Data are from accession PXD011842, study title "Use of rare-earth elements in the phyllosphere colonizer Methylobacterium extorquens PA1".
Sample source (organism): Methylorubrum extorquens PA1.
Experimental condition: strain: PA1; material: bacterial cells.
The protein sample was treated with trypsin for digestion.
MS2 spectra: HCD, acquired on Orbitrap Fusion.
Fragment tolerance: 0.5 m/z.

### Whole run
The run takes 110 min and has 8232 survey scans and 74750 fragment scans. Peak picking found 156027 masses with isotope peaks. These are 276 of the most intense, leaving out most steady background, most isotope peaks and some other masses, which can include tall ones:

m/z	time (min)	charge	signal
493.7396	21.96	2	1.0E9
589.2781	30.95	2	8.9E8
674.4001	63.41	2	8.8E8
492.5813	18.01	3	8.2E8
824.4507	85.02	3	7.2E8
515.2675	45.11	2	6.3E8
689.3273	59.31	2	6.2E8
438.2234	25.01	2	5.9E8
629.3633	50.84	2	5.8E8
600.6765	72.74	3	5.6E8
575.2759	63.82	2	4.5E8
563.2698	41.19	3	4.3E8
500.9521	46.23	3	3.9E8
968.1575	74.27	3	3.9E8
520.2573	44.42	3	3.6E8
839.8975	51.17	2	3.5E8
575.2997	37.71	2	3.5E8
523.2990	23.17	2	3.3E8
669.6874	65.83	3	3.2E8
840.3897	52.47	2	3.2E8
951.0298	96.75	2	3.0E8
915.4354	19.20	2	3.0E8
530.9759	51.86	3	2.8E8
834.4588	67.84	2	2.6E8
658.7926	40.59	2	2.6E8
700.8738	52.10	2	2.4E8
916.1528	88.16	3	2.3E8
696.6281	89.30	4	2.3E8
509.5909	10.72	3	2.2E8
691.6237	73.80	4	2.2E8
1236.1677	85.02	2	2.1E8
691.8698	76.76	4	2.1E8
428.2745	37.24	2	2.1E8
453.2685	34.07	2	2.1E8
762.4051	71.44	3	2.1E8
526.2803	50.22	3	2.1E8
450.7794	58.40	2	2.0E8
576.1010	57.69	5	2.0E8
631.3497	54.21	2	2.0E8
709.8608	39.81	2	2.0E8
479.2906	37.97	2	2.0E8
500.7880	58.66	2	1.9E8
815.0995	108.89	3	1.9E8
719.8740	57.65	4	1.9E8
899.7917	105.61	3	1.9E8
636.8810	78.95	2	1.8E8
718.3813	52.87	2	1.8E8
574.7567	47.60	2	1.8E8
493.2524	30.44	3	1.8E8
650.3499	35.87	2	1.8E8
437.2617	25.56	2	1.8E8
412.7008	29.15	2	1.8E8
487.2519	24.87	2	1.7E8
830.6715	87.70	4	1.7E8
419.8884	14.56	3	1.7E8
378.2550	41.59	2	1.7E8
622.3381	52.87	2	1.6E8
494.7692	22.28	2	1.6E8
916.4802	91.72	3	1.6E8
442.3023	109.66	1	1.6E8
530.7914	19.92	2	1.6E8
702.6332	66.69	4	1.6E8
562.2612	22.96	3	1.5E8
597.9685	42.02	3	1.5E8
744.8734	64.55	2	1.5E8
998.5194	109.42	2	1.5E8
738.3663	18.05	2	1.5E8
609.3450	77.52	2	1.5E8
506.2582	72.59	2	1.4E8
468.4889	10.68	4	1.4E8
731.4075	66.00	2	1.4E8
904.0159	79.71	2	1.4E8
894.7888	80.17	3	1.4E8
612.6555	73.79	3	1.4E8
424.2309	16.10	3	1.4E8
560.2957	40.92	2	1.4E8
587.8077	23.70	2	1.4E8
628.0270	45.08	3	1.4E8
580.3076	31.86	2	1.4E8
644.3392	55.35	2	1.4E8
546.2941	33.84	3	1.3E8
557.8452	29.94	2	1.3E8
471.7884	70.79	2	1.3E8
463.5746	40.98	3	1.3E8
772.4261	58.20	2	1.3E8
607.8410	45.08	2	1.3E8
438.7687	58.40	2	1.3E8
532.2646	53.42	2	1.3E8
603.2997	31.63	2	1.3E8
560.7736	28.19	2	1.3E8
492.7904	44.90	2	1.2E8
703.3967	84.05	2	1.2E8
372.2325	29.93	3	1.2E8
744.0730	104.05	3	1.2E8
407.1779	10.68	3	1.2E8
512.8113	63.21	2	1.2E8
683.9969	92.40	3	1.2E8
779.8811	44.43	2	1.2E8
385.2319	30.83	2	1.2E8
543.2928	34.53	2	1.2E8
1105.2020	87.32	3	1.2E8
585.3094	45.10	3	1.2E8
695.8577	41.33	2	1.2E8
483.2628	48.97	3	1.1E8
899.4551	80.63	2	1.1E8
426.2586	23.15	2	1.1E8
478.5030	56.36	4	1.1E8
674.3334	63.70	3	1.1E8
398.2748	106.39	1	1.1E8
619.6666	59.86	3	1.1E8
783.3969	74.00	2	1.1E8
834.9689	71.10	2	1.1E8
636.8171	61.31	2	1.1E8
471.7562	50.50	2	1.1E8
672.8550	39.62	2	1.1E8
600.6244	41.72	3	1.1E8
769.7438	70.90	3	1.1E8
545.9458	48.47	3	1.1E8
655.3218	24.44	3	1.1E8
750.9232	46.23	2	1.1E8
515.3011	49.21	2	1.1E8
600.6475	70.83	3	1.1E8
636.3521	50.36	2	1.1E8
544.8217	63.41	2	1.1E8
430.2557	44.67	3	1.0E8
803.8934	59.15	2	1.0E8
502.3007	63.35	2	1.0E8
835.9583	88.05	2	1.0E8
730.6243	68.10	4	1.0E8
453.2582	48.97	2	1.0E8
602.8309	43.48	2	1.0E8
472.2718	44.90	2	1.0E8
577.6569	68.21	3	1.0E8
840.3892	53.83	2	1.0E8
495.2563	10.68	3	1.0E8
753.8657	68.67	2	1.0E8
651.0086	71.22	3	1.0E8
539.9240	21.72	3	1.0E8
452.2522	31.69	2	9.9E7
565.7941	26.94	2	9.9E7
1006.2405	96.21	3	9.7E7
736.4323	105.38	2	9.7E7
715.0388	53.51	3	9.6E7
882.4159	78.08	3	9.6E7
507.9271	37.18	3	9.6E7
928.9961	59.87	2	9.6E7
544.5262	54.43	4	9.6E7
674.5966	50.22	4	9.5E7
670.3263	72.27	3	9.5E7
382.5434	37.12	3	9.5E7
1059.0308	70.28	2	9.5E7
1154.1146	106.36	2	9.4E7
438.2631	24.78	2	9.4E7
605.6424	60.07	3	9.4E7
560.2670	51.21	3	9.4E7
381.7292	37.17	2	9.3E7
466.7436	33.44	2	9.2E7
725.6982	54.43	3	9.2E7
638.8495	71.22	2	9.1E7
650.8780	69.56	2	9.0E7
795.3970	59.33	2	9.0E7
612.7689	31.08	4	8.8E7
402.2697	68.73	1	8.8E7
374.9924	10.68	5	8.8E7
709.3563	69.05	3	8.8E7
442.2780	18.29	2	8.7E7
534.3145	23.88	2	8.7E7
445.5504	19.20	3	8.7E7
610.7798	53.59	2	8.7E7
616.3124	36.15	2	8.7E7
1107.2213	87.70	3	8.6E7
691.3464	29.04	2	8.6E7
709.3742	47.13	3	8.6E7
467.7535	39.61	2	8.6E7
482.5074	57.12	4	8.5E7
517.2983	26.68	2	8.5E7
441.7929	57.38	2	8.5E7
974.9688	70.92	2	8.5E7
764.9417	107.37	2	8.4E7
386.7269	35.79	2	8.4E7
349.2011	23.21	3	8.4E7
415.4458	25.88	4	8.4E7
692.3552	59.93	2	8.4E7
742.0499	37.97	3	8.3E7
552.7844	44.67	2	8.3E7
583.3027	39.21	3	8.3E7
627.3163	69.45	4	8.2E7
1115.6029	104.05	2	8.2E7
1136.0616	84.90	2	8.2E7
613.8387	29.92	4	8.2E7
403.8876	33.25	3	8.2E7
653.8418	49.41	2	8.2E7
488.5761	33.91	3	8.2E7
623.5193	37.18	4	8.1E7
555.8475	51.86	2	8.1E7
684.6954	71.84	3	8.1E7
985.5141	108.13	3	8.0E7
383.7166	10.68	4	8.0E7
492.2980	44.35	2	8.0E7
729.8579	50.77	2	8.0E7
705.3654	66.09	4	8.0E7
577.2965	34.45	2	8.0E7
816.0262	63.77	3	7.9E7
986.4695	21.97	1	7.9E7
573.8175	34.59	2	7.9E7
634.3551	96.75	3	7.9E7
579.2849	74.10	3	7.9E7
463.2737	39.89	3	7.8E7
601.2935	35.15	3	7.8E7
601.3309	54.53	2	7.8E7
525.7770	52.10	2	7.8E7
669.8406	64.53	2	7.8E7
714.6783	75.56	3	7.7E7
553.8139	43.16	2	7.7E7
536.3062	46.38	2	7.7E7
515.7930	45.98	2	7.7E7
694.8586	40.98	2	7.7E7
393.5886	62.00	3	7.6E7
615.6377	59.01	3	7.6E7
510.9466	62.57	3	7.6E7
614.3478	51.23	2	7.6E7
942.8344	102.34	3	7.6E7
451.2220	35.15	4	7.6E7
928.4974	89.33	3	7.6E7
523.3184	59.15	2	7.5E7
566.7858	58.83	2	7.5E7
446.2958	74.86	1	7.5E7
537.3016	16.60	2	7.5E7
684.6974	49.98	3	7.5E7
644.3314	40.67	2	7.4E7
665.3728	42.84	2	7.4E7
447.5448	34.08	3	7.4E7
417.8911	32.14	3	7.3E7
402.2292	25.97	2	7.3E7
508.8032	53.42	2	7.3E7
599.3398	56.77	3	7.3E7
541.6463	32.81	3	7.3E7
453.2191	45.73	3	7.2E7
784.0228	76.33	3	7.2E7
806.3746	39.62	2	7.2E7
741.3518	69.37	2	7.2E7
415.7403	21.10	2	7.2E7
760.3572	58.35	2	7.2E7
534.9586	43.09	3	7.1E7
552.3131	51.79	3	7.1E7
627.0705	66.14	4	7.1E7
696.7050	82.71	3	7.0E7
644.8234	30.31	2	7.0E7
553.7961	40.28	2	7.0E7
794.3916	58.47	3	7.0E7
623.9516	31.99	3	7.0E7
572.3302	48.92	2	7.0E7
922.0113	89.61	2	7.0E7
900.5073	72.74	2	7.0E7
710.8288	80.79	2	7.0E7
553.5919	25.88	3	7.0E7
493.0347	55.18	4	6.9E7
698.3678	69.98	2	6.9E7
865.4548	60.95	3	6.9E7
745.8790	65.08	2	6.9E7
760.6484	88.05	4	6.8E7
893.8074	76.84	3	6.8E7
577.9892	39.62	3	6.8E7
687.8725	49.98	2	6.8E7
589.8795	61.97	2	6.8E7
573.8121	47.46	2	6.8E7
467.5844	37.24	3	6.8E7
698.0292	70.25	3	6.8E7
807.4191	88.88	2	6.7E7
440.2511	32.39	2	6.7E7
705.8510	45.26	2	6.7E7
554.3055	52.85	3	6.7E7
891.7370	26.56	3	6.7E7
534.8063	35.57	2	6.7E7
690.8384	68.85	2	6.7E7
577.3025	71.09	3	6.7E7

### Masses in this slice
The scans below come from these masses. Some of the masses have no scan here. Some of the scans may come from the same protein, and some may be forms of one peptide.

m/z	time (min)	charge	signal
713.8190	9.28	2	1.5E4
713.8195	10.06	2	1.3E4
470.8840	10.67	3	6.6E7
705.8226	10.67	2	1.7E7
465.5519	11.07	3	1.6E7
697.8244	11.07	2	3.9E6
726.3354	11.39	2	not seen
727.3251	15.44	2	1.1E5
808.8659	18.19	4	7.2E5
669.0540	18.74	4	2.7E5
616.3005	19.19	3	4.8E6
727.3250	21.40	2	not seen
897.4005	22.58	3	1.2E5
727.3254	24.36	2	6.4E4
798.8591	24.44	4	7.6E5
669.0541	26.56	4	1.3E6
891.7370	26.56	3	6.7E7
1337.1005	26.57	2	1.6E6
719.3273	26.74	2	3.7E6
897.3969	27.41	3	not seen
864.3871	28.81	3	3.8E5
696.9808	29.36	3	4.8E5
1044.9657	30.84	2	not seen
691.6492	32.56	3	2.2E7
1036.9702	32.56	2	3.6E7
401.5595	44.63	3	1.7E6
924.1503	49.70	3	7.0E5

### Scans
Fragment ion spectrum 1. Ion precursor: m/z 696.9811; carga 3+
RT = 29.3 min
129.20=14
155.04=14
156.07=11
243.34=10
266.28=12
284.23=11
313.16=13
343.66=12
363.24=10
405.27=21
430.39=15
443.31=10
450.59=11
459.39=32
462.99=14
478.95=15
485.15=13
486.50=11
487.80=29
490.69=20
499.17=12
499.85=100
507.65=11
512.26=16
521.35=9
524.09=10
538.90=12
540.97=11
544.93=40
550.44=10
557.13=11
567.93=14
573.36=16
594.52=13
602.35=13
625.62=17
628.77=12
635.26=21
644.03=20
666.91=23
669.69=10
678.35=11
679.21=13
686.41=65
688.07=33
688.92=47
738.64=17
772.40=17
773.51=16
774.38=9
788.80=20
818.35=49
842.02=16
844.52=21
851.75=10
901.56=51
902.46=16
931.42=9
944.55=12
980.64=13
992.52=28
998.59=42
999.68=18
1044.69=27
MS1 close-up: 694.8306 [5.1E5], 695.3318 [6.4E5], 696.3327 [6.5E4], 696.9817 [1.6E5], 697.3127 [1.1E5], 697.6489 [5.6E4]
What it could be: {"AGEM(+15.99)GGGSGNTGVPGASPAAEGNK": "90%"}
Protein: Lipoprotein (KEC54_19145, A0AAX3WDE1, Methylorubrum extorquens)
Peaks accounted for:
129.20  b2
405.27  b4
487.80  b12-H2O++
499.85  y11++
628.77  y14++
686.41  y7
773.51  y8
774.38  y8 isotope
844.52  y9
901.56  y10
902.46  y10 isotope
992.52  b12
998.59  y11
999.68  y11 isotope

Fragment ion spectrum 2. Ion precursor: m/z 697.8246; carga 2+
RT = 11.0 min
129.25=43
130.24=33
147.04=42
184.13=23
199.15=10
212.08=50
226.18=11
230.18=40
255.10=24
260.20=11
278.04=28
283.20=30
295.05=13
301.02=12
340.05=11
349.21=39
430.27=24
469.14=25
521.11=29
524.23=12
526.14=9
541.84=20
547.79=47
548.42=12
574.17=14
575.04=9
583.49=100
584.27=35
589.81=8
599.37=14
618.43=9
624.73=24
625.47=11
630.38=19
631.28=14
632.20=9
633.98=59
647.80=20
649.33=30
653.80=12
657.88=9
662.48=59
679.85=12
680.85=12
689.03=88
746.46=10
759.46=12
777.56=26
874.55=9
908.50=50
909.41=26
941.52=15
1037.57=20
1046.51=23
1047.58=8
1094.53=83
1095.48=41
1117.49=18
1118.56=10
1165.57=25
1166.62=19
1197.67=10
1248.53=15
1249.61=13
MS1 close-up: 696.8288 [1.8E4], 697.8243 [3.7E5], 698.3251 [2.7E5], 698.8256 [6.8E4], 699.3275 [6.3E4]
What it could be: {"AGTAGEMQKGDAMK": "99%"}
Protein: Lipoprotein (KEC54_19145, A0AAX3WDE1, Methylorubrum extorquens)
Peaks accounted for:
129.25  b2 or y1-H2O
147.04  y1
212.08  b3-H2O
230.18  b3
260.20  y2-H2O
278.04  y2
283.20  b4-H2O
349.21  y3
469.14  b6-H2O
547.79  y10++
583.49  y11++
633.98  y12++
649.33  y6
662.48  y13++
689.03  parent-H2O++
746.46  b8
759.46  y7-H2O
777.56  y7
874.55  b9
908.50  y8
909.41  y8 isotope
1037.57  y9
1046.51  b11
1047.58  b11 isotope
1094.53  y10
1095.48  y10 isotope
1117.49  b12
1118.56  b12 isotope
1165.57  y11
1166.62  y11 isotope
1248.53  b13

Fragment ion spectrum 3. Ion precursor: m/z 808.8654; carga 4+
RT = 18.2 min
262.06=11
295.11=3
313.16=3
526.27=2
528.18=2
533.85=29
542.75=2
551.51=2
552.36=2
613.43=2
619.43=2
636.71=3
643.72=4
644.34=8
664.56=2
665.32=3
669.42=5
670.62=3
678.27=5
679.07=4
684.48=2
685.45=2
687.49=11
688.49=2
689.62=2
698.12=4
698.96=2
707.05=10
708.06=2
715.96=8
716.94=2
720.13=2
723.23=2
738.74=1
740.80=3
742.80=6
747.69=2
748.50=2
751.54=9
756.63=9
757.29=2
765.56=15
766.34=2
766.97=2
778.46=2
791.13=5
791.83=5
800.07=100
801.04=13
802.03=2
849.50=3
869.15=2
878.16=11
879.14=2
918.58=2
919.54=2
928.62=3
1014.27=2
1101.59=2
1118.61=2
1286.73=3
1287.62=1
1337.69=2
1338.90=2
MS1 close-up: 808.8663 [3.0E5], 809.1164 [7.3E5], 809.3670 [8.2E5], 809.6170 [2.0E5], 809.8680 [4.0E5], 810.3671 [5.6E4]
What it could be: {"(+57.02)-GDAMKAGEMGGGSGNTGVPGASPAAEGNKNQDSR": "35%", "other": "65%"}
Protein: Lipoprotein (KEC54_19145, A0AAX3WDE1, Methylorubrum extorquens), if the peptide is right
Peaks accounted for:
262.06  y2
687.49  y13++
751.54  y15++
756.63  y25-H2O+++
800.07  y16++
878.16  y18++
918.58  y8
1118.61  y10
1286.73  y12
1287.62  y12 isotope

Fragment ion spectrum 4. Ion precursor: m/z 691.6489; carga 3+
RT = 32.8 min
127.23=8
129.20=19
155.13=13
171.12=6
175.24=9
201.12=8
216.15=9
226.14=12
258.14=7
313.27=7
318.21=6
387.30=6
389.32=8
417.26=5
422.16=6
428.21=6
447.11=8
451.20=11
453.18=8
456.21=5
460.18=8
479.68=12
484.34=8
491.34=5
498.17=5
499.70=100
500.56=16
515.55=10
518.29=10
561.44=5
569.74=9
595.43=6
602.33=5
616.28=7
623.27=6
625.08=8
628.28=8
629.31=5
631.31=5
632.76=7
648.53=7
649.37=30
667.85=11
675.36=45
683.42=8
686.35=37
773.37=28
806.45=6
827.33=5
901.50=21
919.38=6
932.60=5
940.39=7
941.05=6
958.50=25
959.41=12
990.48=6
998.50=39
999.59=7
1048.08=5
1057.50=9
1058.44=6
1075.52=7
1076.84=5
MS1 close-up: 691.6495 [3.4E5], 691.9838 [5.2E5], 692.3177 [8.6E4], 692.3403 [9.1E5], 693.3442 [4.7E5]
Relative to scan 1, the neutral mass is about 16.00 Da lighter. Shared peaks include scan 1's y7, y8, y10, y11, y11++ and y14++.
What it could be: {"AGEMGGGSGNTGVPGASPAAEGNK": "99%"}
Protein: Lipoprotein (KEC54_19145, A0AAX3WDE1, Methylorubrum extorquens)
Peaks accounted for:
129.20  b2 or y1-H2O
258.14  b3
318.21  y3
387.30  y8++
428.21  b5-H2O
447.11  y4
451.20  y10++
460.18  b11++
479.68  b12-H2O++
499.70  y11++
518.29  y5
628.28  y14++
686.35  y7
773.37  y8
901.50  y10
919.38  b11
998.50  y11
999.59  y11 isotope
1057.50  b13-H2O
1075.52  b13

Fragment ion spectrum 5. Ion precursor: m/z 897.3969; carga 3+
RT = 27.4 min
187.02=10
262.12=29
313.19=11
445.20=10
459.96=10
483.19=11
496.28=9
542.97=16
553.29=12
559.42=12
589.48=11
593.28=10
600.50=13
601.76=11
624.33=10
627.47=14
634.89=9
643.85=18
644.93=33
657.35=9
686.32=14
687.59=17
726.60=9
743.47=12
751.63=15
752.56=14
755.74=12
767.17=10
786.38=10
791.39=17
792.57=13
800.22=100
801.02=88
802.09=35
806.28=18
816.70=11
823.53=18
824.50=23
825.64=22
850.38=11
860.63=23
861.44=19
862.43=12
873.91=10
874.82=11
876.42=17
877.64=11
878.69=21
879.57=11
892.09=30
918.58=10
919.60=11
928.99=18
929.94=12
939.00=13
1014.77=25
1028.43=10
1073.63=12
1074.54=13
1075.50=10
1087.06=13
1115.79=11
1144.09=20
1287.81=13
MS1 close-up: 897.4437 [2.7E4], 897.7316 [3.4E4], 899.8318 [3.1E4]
What it could be: {"AGEM(+15.99)GGGSGNTGVPGASPAAEGNKN(+0.98)QDSR": "35%", "AGEM(+15.99)GGGSGNTGVPGASPAAEGN(+0.98)KNQDSR": "30%", "AGEM(+15.99)GGGSGNTGVPGASPAAEGNKNQ(+0.98)DSR": "10%", "other": "25%"}
These differ only in where the modification sits.
Protein: Lipoprotein (KEC54_19145, A0AAX3WDE1, Methylorubrum extorquens), if the peptide is right
Peaks accounted for under the best match:
262.12  y2
786.38  b19++
800.22  y16++
850.38  y17++
873.91  y28+++
878.69  y18++
919.60  y8
928.99  y19++
1014.77  y21++

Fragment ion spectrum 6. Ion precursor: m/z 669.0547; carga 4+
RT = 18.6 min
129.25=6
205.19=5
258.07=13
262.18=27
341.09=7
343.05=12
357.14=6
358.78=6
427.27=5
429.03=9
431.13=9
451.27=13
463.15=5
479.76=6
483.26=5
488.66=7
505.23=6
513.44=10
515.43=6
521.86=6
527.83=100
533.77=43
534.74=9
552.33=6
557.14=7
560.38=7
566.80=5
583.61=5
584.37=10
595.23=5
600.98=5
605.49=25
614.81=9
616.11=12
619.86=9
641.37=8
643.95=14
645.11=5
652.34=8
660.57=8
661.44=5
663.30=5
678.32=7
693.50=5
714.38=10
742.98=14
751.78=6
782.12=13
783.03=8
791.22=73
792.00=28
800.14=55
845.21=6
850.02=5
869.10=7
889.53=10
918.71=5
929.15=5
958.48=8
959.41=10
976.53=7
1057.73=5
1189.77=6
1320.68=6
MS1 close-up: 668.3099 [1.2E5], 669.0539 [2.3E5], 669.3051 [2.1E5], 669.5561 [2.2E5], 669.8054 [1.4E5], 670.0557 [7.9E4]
What it could be: {"AGEMGGGSGNTGVPGASPAAEGNKNQDSR": "90%"}
Protein: Lipoprotein (KEC54_19145, A0AAX3WDE1, Methylorubrum extorquens)
Peaks accounted for:
129.25  b2
258.07  b3
262.18  y2
431.13  y7++
505.23  y4
527.83  y16-H2O+++
533.77  y16+++
643.95  y12++
742.98  b18++
791.22  y16-H2O++ or y16-NH3++
800.14  y16++
958.48  b12-H2O
959.41  b12-NH3
1057.73  y22++

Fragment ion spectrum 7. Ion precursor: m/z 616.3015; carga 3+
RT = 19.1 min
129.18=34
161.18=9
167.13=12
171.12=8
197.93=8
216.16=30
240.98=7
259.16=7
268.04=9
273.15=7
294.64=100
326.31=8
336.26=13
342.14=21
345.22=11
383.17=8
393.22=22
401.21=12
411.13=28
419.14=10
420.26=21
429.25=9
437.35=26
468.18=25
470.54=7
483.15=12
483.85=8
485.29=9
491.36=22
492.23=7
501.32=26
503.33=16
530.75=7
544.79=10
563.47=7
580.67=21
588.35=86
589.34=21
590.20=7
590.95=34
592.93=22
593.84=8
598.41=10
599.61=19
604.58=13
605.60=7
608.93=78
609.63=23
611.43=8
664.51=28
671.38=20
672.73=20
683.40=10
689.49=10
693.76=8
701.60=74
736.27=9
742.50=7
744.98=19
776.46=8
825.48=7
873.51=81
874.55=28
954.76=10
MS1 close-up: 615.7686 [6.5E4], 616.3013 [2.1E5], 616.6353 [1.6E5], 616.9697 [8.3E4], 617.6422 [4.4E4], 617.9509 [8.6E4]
What it could be: {"QETSGQGASKPSTPAGTSR": "99%"}
Protein: Lipoprotein (KEC54_19145, A0AAX3WDE1, Methylorubrum extorquens)
Peaks accounted for:
294.64  y6++
342.14  b3-NH3
420.26  y4
429.25  b4-NH3
437.35  y9++
468.18  y15+++
485.29  b5-H2O
491.36  y5
492.23  y5 isotope
501.32  y10++
503.33  b5
530.75  y17+++
544.79  y11++
580.67  y12++
588.35  y6
589.34  y6 isotope
608.93  y13++
671.38  y7-H2O or b7-NH3
689.49  y7
701.60  y15++
744.98  y16++
776.46  y8
873.51  y9
874.55  y9 isotope

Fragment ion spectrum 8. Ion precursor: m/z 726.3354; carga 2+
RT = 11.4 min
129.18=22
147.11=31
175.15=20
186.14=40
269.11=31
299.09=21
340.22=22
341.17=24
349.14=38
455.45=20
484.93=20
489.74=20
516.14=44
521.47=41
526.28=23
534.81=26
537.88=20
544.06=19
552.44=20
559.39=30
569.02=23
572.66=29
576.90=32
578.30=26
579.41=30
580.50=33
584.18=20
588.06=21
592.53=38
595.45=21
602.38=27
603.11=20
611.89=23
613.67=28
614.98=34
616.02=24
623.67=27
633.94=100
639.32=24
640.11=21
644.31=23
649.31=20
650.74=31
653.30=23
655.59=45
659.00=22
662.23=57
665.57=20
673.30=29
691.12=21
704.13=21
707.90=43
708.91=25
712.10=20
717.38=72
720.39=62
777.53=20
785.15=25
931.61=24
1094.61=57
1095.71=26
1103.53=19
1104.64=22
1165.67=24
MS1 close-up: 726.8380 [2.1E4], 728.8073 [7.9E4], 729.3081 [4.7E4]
What it could be: {"(+57.02)-AGTAGEMQKGDAMK": "25%", "other": "75%"}
Protein: Lipoprotein (KEC54_19145, A0AAX3WDE1, Methylorubrum extorquens), if the peptide is right
Peaks accounted for:
129.18  b1 or y1-H2O
147.11  y1
186.14  b2
269.11  b3-H2O
340.22  b4-H2O
349.14  y3
521.47  y5
526.28  b6-H2O
552.44  b11++
633.94  y12++
649.31  y6
662.23  y13++
717.38  parent-H2O++
777.53  y7
931.61  b9
1094.61  y10
1095.71  y10 isotope
1103.53  b11
1165.67  y11

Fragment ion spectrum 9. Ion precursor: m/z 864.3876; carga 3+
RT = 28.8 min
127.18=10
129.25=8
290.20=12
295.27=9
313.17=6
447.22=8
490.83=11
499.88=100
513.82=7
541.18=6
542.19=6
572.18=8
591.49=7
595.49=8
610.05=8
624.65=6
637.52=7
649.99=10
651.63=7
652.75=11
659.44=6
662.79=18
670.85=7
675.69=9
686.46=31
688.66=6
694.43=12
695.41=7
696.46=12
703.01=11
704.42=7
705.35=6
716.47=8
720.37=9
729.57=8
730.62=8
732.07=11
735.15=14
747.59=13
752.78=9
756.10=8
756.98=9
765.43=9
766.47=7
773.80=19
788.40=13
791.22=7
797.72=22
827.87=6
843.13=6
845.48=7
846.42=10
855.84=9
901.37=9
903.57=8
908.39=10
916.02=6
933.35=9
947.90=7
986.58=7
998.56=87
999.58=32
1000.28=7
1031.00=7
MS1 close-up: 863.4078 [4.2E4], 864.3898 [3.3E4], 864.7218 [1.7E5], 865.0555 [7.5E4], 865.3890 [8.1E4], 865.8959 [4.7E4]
Relative to scan 4, this peptide measures about 518.22 Da heavier. Recurring here: that scan's y4, y7, y10, y11 and y11++.
What it could be: {"GDSMKAGEMGGGSGNTGVPGASPAAEGNK": "55%", "GDAM(+15.99)KAGEMGGGSGNTGVPGASPAAEGNK": "30%", "GDAMKAGEM(+15.99)GGGSGNTGVPGASPAAEGNK": "5%"}
Peaks accounted for under the best match:
129.25  y1-H2O
295.27  y6++
447.22  y4
499.88  y11++
686.46  y7
788.40  b18-H2O++
797.72  b18++
843.13  y20++
901.37  y10
908.39  y21++
998.56  y11
999.58  y11 isotope

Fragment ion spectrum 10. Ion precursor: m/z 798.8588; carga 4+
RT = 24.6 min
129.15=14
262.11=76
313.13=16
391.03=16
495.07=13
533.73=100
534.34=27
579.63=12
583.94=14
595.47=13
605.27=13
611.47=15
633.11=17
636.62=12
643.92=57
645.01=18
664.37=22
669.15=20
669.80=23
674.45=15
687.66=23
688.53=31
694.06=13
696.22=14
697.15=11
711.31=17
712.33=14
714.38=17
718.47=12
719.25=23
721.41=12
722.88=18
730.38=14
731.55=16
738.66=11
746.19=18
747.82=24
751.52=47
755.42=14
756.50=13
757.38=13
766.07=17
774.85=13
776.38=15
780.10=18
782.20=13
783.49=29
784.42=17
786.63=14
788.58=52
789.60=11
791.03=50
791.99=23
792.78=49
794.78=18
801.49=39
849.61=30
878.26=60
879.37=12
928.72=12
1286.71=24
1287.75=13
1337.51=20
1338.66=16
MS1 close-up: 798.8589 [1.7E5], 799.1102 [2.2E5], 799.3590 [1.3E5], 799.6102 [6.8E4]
What it could be: {"GDAM(+15.99)KAGEMGGGSGNTGVPGASPAAEGNKNQDSR picked at isotope +1": "70%", "GDSMKAGEMGGGSGNTGVPGASPAAEGNKNQDSR picked at isotope +1": "15%", "other": "15%"}
Another sequence also explains some of the peaks.
Protein: Lipoprotein (KEC54_19145, A0AAX3WDE1, Methylorubrum extorquens), if the peptide is right
Peaks accounted for under the best match:
262.11  y2
391.03  b4
595.47  y11++
643.92  y12++
669.15  b15++
687.66  y13++
722.88  y14++
730.38  y6-NH3
747.82  b17++
751.52  y15++
776.38  b8
788.58  b18-H2O++
849.61  y17++
878.26  y18++
928.72  y19++
1286.71  y12
1287.75  y12 isotope
1337.51  y29++

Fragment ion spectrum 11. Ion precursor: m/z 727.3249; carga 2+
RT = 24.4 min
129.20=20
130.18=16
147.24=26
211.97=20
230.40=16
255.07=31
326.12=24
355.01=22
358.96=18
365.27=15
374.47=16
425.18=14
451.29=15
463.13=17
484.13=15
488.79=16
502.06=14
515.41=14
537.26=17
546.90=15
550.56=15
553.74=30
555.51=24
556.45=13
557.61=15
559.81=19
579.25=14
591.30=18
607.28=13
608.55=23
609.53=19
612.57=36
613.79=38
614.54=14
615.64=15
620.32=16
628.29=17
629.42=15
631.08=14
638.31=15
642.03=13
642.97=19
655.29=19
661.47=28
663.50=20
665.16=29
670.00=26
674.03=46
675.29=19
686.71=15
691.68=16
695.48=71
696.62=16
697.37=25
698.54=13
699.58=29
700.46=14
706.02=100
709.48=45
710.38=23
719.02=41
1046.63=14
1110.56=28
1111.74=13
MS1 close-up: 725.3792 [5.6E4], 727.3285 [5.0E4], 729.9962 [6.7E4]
What it could be: not identified

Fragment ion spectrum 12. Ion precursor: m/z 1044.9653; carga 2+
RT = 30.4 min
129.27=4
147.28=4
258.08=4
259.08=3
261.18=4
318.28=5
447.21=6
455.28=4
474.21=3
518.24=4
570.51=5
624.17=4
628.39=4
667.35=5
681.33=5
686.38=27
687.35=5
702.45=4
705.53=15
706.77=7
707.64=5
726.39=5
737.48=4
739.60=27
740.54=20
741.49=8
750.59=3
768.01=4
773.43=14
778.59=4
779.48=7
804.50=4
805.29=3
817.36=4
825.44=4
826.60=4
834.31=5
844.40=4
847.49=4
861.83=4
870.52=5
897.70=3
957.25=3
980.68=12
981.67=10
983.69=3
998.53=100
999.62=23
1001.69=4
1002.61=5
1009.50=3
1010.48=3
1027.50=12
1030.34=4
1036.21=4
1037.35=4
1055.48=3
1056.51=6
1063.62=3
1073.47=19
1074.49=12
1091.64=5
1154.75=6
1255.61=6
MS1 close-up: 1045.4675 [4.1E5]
Same neutral mass as scan 1, in a different charge state. The peaks in common include scan 1's y7, y8, y9, y11 and y14++.
What it could be: {"AGEM(+15.99)GGGSGNTGVPGASPAAEGNK": "99%"}
Protein: Lipoprotein (KEC54_19145, A0AAX3WDE1, Methylorubrum extorquens)
Peaks accounted for:
147.28  y1
258.08  b3
261.18  y2
318.28  y3
447.21  y4
518.24  y5
628.39  y14++
686.38  y7
687.35  y7 isotope
773.43  y8
817.36  b10-NH3
834.31  b10
844.40  y9
980.68  y11-H2O or y22++
998.53  y11
999.62  y11 isotope
1009.50  y23++
1073.47  b13-H2O
1091.64  b13
1154.75  y13
1255.61  y14

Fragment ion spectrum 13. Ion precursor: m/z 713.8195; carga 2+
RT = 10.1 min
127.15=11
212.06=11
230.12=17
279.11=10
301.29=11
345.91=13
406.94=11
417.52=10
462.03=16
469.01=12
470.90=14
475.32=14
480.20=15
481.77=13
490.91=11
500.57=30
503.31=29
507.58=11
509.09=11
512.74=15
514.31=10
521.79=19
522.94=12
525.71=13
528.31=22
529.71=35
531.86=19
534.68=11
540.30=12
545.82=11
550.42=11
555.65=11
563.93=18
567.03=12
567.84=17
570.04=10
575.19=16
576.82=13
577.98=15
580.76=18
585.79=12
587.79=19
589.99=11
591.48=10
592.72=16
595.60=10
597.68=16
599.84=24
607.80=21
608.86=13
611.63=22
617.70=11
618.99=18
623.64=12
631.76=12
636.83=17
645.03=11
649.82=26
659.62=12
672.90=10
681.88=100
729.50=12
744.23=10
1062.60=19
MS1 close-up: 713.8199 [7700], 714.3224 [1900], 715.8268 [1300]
Compared with scan 2, the neutral mass is about 31.99 Da heavier. Recurring here: that scan's b3. Shifted by that mass, divided by the ion's charge: that scan's y10++ to 563.93, y12++ to 649.82.
What it could be: {"AGTAGEM(+15.99)QKGDAM(+15.99)K": "98%"}
Protein: Lipoprotein (KEC54_19145, A0AAX3WDE1, Methylorubrum extorquens)
Peaks accounted for:
212.06  b3-H2O
230.12  b3
301.29  b4
470.90  y8++
480.20  y4
563.93  y10++
649.82  y12++
744.23  b8-H2O
1062.60  b11

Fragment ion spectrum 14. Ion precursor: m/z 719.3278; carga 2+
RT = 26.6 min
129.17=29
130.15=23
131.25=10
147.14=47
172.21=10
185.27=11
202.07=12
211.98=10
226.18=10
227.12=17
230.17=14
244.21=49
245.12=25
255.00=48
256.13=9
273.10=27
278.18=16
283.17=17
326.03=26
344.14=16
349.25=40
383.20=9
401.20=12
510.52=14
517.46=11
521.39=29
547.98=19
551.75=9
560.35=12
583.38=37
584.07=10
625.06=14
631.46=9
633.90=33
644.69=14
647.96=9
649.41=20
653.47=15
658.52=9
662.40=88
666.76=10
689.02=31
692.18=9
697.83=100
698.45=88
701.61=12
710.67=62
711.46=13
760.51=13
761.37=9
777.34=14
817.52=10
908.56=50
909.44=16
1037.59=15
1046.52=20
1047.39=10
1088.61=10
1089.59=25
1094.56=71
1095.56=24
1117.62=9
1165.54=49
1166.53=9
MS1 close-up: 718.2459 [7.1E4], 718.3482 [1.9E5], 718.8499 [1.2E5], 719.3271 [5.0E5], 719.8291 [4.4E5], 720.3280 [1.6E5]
Compared with scan 2, this peptide measures about 43.01 Da heavier. The peaks in common include scan 2's y8, y9, y10, y10++, y11, y11++, y12++ and y13++. Moved by the same mass: scan 2's b3 to 273.10, b11 to 1089.59.
What it could be: {"(+43.01)-AGTAGEMQKGDAMK": "85%", "other": "15%"}
Protein: Lipoprotein (KEC54_19145, A0AAX3WDE1, Methylorubrum extorquens)
Peaks accounted for:
129.17  y1-H2O
147.14  y1
172.21  b2
273.10  b3
278.18  y2
344.14  b4
349.25  y3
383.20  b5-H2O
401.20  b5
521.39  y5
547.98  y10++
583.38  y11++
631.46  y6-H2O
633.90  y12++
649.41  y6
662.40  y13++
710.67  parent-H2O++
760.51  y7-NH3
777.34  y7
908.56  y8
909.44  y8 isotope
1037.59  y9
1089.59  b11
1094.56  y10
1095.56  y10 isotope
1165.54  y11
1166.53  y11 isotope

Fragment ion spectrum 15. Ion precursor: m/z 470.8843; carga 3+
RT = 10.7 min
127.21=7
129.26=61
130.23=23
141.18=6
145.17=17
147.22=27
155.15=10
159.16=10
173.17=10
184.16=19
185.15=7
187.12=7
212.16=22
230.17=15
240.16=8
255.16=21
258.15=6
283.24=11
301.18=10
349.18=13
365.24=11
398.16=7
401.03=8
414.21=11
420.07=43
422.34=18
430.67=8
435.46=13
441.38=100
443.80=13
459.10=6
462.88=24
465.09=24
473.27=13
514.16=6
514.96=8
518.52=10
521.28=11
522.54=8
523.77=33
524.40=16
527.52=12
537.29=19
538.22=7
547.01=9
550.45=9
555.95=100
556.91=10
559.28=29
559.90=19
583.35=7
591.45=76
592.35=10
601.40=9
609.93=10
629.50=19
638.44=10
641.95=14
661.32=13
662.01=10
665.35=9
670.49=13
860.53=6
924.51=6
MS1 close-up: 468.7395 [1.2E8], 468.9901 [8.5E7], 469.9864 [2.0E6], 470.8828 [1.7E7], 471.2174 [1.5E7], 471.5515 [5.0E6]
Against scan 13, this peptide measures about 15.99 Da lighter. Recurring here: scan 13's b3 and b4. Shifted by that mass, divided by the ion's charge: that scan's y8++ to 462.88, y10++ to 555.95, y12++ to 641.95.
What it could be: {"AGTAGEMQKGDAM(+15.99)K": "98%"}
Protein: Lipoprotein (KEC54_19145, A0AAX3WDE1, Methylorubrum extorquens)
Peaks accounted for:
129.26  b2 or y1-H2O
147.22  y1
212.16  b3-H2O
230.17  b3
283.24  b4-H2O
301.18  b4
365.24  y3
462.88  y8++
465.09  parent-H2O+++
514.96  b11-H2O++
523.77  b11++
527.52  y9++
537.29  y5
538.22  y5 isotope
550.45  b12-H2O++
555.95  y10++
559.28  b12++
591.45  y11++
641.95  y12++
665.35  y6
670.49  y13++
924.51  y8

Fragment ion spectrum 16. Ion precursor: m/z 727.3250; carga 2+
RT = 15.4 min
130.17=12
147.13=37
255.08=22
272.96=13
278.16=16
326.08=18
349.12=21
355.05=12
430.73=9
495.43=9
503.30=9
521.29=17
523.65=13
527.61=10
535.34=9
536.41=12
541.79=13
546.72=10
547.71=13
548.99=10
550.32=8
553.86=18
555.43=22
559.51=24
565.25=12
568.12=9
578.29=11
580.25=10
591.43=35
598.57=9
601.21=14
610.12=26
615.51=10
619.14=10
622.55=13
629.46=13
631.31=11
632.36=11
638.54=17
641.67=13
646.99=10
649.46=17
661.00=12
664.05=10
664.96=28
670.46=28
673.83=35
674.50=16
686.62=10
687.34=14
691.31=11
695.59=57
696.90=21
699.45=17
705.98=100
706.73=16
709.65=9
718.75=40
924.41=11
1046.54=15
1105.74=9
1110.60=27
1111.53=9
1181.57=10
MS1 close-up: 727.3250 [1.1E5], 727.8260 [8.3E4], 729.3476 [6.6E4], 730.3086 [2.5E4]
Against scan 14, the neutral mass is about 15.99 Da heavier. Recurring here: that scan's y1, y2, y3, y5 and y6. Shifted by that mass, divided by the ion's charge: scan 14's y8 to 924.41, y10 to 1110.60, y11 to 1181.57, y11++ to 591.43, y13++ to 670.46.
What it could be: {"(+43.01)-AGTAGEM(+15.99)QKGDAMK": "85%", "other": "15%"}
Protein: Lipoprotein (KEC54_19145, A0AAX3WDE1, Methylorubrum extorquens)
Peaks accounted for:
147.13  y1
255.08  b3-H2O
278.16  y2
326.08  b4-H2O
349.12  y3
503.30  y5-H2O
521.29  y5
591.43  y11++
631.31  y6-H2O
649.46  y6
670.46  y13++
718.75  parent-H2O++
924.41  y8
1110.60  y10
1111.53  y10 isotope
1181.57  y11

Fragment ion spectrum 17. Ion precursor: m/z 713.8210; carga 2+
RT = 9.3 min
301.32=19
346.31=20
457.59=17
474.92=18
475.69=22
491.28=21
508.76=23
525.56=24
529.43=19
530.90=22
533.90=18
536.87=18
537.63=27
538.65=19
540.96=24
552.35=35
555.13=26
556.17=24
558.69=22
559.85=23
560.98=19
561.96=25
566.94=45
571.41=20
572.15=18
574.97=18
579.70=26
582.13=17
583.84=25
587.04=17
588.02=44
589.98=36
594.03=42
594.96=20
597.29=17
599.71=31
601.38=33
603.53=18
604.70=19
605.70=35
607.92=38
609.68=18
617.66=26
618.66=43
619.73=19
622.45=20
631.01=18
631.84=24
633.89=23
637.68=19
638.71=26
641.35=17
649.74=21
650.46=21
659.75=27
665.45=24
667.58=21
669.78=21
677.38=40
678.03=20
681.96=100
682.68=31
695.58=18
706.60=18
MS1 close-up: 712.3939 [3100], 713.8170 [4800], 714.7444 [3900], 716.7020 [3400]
What it could be: {"AGTAGEM(+15.99)QKGDAM(+15.99)K": "95%"}
Protein: Lipoprotein (KEC54_19145, A0AAX3WDE1, Methylorubrum extorquens)
Peaks accounted for:
665.45  y6

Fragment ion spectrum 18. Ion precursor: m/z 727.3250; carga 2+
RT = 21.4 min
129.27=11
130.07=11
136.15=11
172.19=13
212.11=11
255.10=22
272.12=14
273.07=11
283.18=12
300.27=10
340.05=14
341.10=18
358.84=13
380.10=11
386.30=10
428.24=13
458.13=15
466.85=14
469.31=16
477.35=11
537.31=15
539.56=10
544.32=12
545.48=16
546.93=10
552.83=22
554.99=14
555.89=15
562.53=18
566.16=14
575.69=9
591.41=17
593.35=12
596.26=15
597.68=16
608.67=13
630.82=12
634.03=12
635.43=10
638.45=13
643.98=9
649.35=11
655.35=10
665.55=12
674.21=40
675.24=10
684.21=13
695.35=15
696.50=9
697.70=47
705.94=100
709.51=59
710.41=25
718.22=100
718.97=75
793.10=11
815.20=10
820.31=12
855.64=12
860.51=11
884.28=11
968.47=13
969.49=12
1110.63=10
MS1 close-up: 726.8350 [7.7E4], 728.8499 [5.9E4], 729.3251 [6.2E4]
Compared with scan 14, the neutral mass is about 15.99 Da heavier. Recurring here: that scan's b2. Shifted by that mass, divided by the ion's charge: scan 14's y5 to 537.31, y10 to 1110.63, y10++ to 555.89, y11++ to 591.41.
What it could be: {"(+43.01)-AGTAGEMQKGDAM(+15.99)K": "65%", "(+43.01)-AGTAGEM(+15.99)QKGDAMK": "5%", "other": "30%"}
These differ only in where the modification sits.
Protein: Lipoprotein (KEC54_19145, A0AAX3WDE1, Methylorubrum extorquens), if the peptide is right
Peaks accounted for under the best match:
172.19  b2
255.10  b3-H2O
537.31  y5
555.89  y10++
591.41  y11++
718.22  parent-H2O++
1110.63  y10

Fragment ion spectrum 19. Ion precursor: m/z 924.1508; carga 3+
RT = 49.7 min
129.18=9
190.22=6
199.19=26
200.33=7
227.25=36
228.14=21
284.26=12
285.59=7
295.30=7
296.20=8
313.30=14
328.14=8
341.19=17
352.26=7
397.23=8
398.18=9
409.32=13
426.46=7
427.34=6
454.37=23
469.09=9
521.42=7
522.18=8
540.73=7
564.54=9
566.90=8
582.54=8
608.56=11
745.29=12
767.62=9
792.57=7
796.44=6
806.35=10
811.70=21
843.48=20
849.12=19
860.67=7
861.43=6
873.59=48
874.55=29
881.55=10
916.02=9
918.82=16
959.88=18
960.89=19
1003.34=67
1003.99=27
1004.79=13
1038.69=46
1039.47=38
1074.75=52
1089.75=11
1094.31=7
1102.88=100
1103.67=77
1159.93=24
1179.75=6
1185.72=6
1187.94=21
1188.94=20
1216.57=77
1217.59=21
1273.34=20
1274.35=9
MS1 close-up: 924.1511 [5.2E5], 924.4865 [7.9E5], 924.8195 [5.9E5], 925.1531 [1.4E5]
What it could be: {"LLIGGLGAASAQETSGQGASKPSTPAGTSR": "90%"}
Protein: Lipoprotein (KEC54_19145, A0AAX3WDE1, Methylorubrum extorquens)
Peaks accounted for:
199.19  a2 or b4++
227.25  b2
284.26  b6++
397.23  b4
426.46  a5
454.37  b5
745.29  y16++
806.35  b18++
849.12  y28+++
873.59  y9
874.55  y9 isotope
959.88  y20++
1003.34  y21++
1038.69  y22++
1102.88  y24++
1187.94  y26++
1216.57  y13
1217.59  y13 isotope

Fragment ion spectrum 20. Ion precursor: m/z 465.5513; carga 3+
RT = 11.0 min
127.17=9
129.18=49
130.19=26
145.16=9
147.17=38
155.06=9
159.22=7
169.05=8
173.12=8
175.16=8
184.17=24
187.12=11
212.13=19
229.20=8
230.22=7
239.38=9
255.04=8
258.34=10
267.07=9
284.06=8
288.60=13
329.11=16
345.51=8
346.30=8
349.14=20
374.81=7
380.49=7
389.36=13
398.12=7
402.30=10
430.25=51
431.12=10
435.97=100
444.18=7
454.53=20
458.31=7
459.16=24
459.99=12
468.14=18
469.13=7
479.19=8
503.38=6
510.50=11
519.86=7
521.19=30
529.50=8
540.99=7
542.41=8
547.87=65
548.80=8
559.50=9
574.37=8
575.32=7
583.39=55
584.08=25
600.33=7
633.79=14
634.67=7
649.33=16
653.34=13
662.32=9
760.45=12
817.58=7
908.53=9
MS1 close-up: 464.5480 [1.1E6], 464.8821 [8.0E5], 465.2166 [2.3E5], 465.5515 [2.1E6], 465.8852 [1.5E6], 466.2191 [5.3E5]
Same neutral mass as scan 2, at another charge and at about the same time. The peaks in common include that scan's y1, y3, y6, y8, y10++, y11++, y12++ and y13++.
What it could be: {"AGTAGEMQKGDAMK": "99%"}
Protein: Lipoprotein (KEC54_19145, A0AAX3WDE1, Methylorubrum extorquens)
Peaks accounted for:
129.18  b2 or y1-H2O
147.17  y1
175.16  y3++
212.13  b3-H2O
349.14  y3
389.36  y7++ or y11+++
521.19  y5
547.87  y10++
559.50  b12++
574.37  y11-H2O++
583.39  y11++
600.33  b7-H2O
633.79  y12++
649.33  y6
653.34  y13-H2O++
662.32  y13++
908.53  y8

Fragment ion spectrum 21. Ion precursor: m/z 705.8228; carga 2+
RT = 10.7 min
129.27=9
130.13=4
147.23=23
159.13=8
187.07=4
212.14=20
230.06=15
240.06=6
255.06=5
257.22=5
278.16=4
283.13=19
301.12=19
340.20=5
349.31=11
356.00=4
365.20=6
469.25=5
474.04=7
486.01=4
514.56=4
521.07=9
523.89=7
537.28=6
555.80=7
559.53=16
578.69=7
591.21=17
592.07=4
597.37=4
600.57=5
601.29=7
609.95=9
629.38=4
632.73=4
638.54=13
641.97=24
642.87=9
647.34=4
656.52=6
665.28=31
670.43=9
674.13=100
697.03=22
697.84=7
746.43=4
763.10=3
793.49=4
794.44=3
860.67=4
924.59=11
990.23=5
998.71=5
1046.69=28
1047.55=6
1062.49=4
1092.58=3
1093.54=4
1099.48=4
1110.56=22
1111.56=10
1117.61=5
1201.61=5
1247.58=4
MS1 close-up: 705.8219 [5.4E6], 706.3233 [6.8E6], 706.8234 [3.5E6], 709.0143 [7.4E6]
The same neutral mass as scan 15, at another charge and at about the same time. Shared peaks include scan 15's y3, y5, y6, y8, y10++, y11++, y12++ and y13++.
What it could be: {"AGTAGEMQKGDAM(+15.99)K": "99%"}
Protein: Lipoprotein (KEC54_19145, A0AAX3WDE1, Methylorubrum extorquens)
Peaks accounted for:
129.27  b2 or y1-H2O
147.23  y1
212.14  b3-H2O
230.06  b3
283.13  b4-H2O
301.12  b4
340.20  b5-H2O
365.20  y3
469.25  b6-H2O
537.28  y5
555.80  y10++
559.53  b12++
591.21  y11++
641.97  y12++
647.34  y6-H2O
665.28  y6
670.43  y13++
697.03  parent-H2O++
746.43  b8
793.49  y7
924.59  y8
1046.69  b11
1047.55  b11 isotope
1092.58  y10-H2O
1093.54  y10-NH3
1099.48  b12-H2O
1110.56  y10
1111.56  y10 isotope
1117.61  b12
1247.58  b13-NH3

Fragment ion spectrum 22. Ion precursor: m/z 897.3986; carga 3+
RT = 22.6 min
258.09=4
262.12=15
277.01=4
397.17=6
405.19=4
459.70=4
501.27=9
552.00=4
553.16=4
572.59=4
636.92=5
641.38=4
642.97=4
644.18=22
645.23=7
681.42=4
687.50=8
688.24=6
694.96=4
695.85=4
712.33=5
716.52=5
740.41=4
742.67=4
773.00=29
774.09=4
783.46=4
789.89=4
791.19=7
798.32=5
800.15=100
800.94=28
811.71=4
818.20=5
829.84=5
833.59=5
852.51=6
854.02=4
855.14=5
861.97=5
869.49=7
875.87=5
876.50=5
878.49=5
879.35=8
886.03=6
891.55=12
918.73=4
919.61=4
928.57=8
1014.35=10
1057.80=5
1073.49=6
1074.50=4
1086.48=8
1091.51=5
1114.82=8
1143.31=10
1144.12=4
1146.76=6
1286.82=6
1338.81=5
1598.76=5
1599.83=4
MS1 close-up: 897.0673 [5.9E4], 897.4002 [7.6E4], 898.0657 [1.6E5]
What it could be: {"AGEM(+15.99)GGGSGNTGVPGASPAAEGNKN(+0.98)QDSR": "45%", "AGEM(+15.99)GGGSGNTGVPGASPAAEGN(+0.98)KNQDSR": "35%", "AGEM(+15.99)GGGSGNTGVPGASPAAEGNKNQ(+0.98)DSR": "10%"}
These differ only in where the modification sits.
Protein: Lipoprotein (KEC54_19145, A0AAX3WDE1, Methylorubrum extorquens)
Peaks accounted for under the best match:
258.09  b3
262.12  y2
405.19  b4
501.27  b6-H2O
644.18  y12++
800.15  y16++
878.49  y18++
891.55  parent-H2O+++
919.61  y8
1014.35  y21++
1073.49  b13-H2O
1086.48  y23++
1091.51  b13
1114.82  y24++
1143.31  y25++

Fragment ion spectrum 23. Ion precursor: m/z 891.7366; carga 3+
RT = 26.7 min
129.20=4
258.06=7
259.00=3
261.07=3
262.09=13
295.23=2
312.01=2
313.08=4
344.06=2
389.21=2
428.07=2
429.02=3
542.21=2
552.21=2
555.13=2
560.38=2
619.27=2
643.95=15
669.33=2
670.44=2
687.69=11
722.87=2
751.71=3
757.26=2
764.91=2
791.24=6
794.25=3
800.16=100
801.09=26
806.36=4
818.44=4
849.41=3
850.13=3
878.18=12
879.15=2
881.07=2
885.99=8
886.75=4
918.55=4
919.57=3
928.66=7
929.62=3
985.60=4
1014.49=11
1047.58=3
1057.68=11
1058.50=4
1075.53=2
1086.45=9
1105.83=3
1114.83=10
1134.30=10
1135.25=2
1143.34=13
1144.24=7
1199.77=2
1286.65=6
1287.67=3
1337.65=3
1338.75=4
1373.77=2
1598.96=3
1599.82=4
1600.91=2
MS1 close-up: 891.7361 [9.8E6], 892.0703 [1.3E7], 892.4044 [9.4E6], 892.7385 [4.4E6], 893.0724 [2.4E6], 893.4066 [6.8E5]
The same neutral mass as scan 6, in a different charge state, but 8 min later. Recurring here: that scan's b2, b3, y2, y12++, y16++ and y22++.
What it could be: {"AGEMGGGSGNTGVPGASPAAEGNKNQDSR": "99%"}
Protein: Lipoprotein (KEC54_19145, A0AAX3WDE1, Methylorubrum extorquens)
Peaks accounted for:
129.20  b2
258.06  b3
262.09  y2
389.21  b4
542.21  b7-H2O
619.27  y5
643.95  y12++
687.69  y13++
722.87  y14++
751.71  y15++
800.16  y16++
806.36  y26+++
818.44  b10
878.18  y18++
885.99  parent-H2O+++
918.55  y8
928.66  y19++
985.60  y20++
1047.58  y9
1057.68  y22++
1075.53  b13
1086.45  y23++
1114.83  y24++
1134.30  y25-H2O++
1143.34  y25++
1286.65  y12
1287.67  y12 isotope
1373.77  y13
1598.96  y16

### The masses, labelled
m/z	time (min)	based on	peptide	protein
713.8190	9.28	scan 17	AGTAGEM(+15.99)QKGDAM(+15.99)K	Lipoprotein (A0AAX3WDE1)
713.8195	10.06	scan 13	AGTAGEM(+15.99)QKGDAM(+15.99)K	Lipoprotein (A0AAX3WDE1)
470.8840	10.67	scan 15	AGTAGEMQKGDAM(+15.99)K	Lipoprotein (A0AAX3WDE1)
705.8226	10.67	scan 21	AGTAGEMQKGDAM(+15.99)K	Lipoprotein (A0AAX3WDE1)
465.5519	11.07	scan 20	AGTAGEMQKGDAMK	Lipoprotein (A0AAX3WDE1)
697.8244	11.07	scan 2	AGTAGEMQKGDAMK	Lipoprotein (A0AAX3WDE1)
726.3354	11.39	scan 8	(+57.02)-AGTAGEMQKGDAMK (only a guess)	Lipoprotein (A0AAX3WDE1), if the peptide is right
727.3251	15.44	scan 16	(+43.01)-AGTAGEM(+15.99)QKGDAMK	Lipoprotein (A0AAX3WDE1)
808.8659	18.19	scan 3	(+57.02)-GDAMKAGEMGGGSGNTGVPGASPAAEGNKNQDSR (only a guess)	Lipoprotein (A0AAX3WDE1), if the peptide is right
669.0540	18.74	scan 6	AGEMGGGSGNTGVPGASPAAEGNKNQDSR	Lipoprotein (A0AAX3WDE1)
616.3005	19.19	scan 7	QETSGQGASKPSTPAGTSR	Lipoprotein (A0AAX3WDE1)
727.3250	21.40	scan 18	(+43.01)-AGTAGEMQKGDAM(+15.99)K (uncertain)	Lipoprotein (A0AAX3WDE1), if the peptide is right
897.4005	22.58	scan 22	AGEM(+15.99)GGGSGNTGVPGASPAAEGNKN(+0.98)QDSR (site uncertain)	Lipoprotein (A0AAX3WDE1)
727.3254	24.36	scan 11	unassigned	-
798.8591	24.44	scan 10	GDAM(+15.99)KAGEMGGGSGNTGVPGASPAAEGNKNQDSR picked at isotope +1 (uncertain)	Lipoprotein (A0AAX3WDE1), if the peptide is right
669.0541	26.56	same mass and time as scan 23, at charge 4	AGEMGGGSGNTGVPGASPAAEGNKNQDSR	Lipoprotein (A0AAX3WDE1)
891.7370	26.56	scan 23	AGEMGGGSGNTGVPGASPAAEGNKNQDSR	Lipoprotein (A0AAX3WDE1)
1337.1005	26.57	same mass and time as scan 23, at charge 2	AGEMGGGSGNTGVPGASPAAEGNKNQDSR	Lipoprotein (A0AAX3WDE1)
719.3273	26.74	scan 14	(+43.01)-AGTAGEMQKGDAMK	Lipoprotein (A0AAX3WDE1)
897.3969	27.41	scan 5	AGEM(+15.99)GGGSGNTGVPGASPAAEGNKN(+0.98)QDSR (only a guess)	Lipoprotein (A0AAX3WDE1), if the peptide is right
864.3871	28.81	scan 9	GDSMKAGEMGGGSGNTGVPGASPAAEGNK (uncertain)	-
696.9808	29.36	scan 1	AGEM(+15.99)GGGSGNTGVPGASPAAEGNK	Lipoprotein (A0AAX3WDE1)
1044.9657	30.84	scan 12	AGEM(+15.99)GGGSGNTGVPGASPAAEGNK	Lipoprotein (A0AAX3WDE1)
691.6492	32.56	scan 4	AGEMGGGSGNTGVPGASPAAEGNK	Lipoprotein (A0AAX3WDE1)
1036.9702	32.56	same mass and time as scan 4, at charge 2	AGEMGGGSGNTGVPGASPAAEGNK	Lipoprotein (A0AAX3WDE1)
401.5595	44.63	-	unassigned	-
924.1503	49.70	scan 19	LLIGGLGAASAQETSGQGASKPSTPAGTSR	Lipoprotein (A0AAX3WDE1)

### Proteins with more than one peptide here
- Scans 1, 2, 4, 6, 7, 12, 13, 14, 15, 16, 17, 19, 20, 21, 22 and 23: 5 peptides of Lipoprotein (KEC54_19145, A0AAX3WDE1, Methylorubrum extorquens). These scans cover residues 13-85 of its 92 residues. Scans 3, 5, 8, 10 and 18 may belong here too.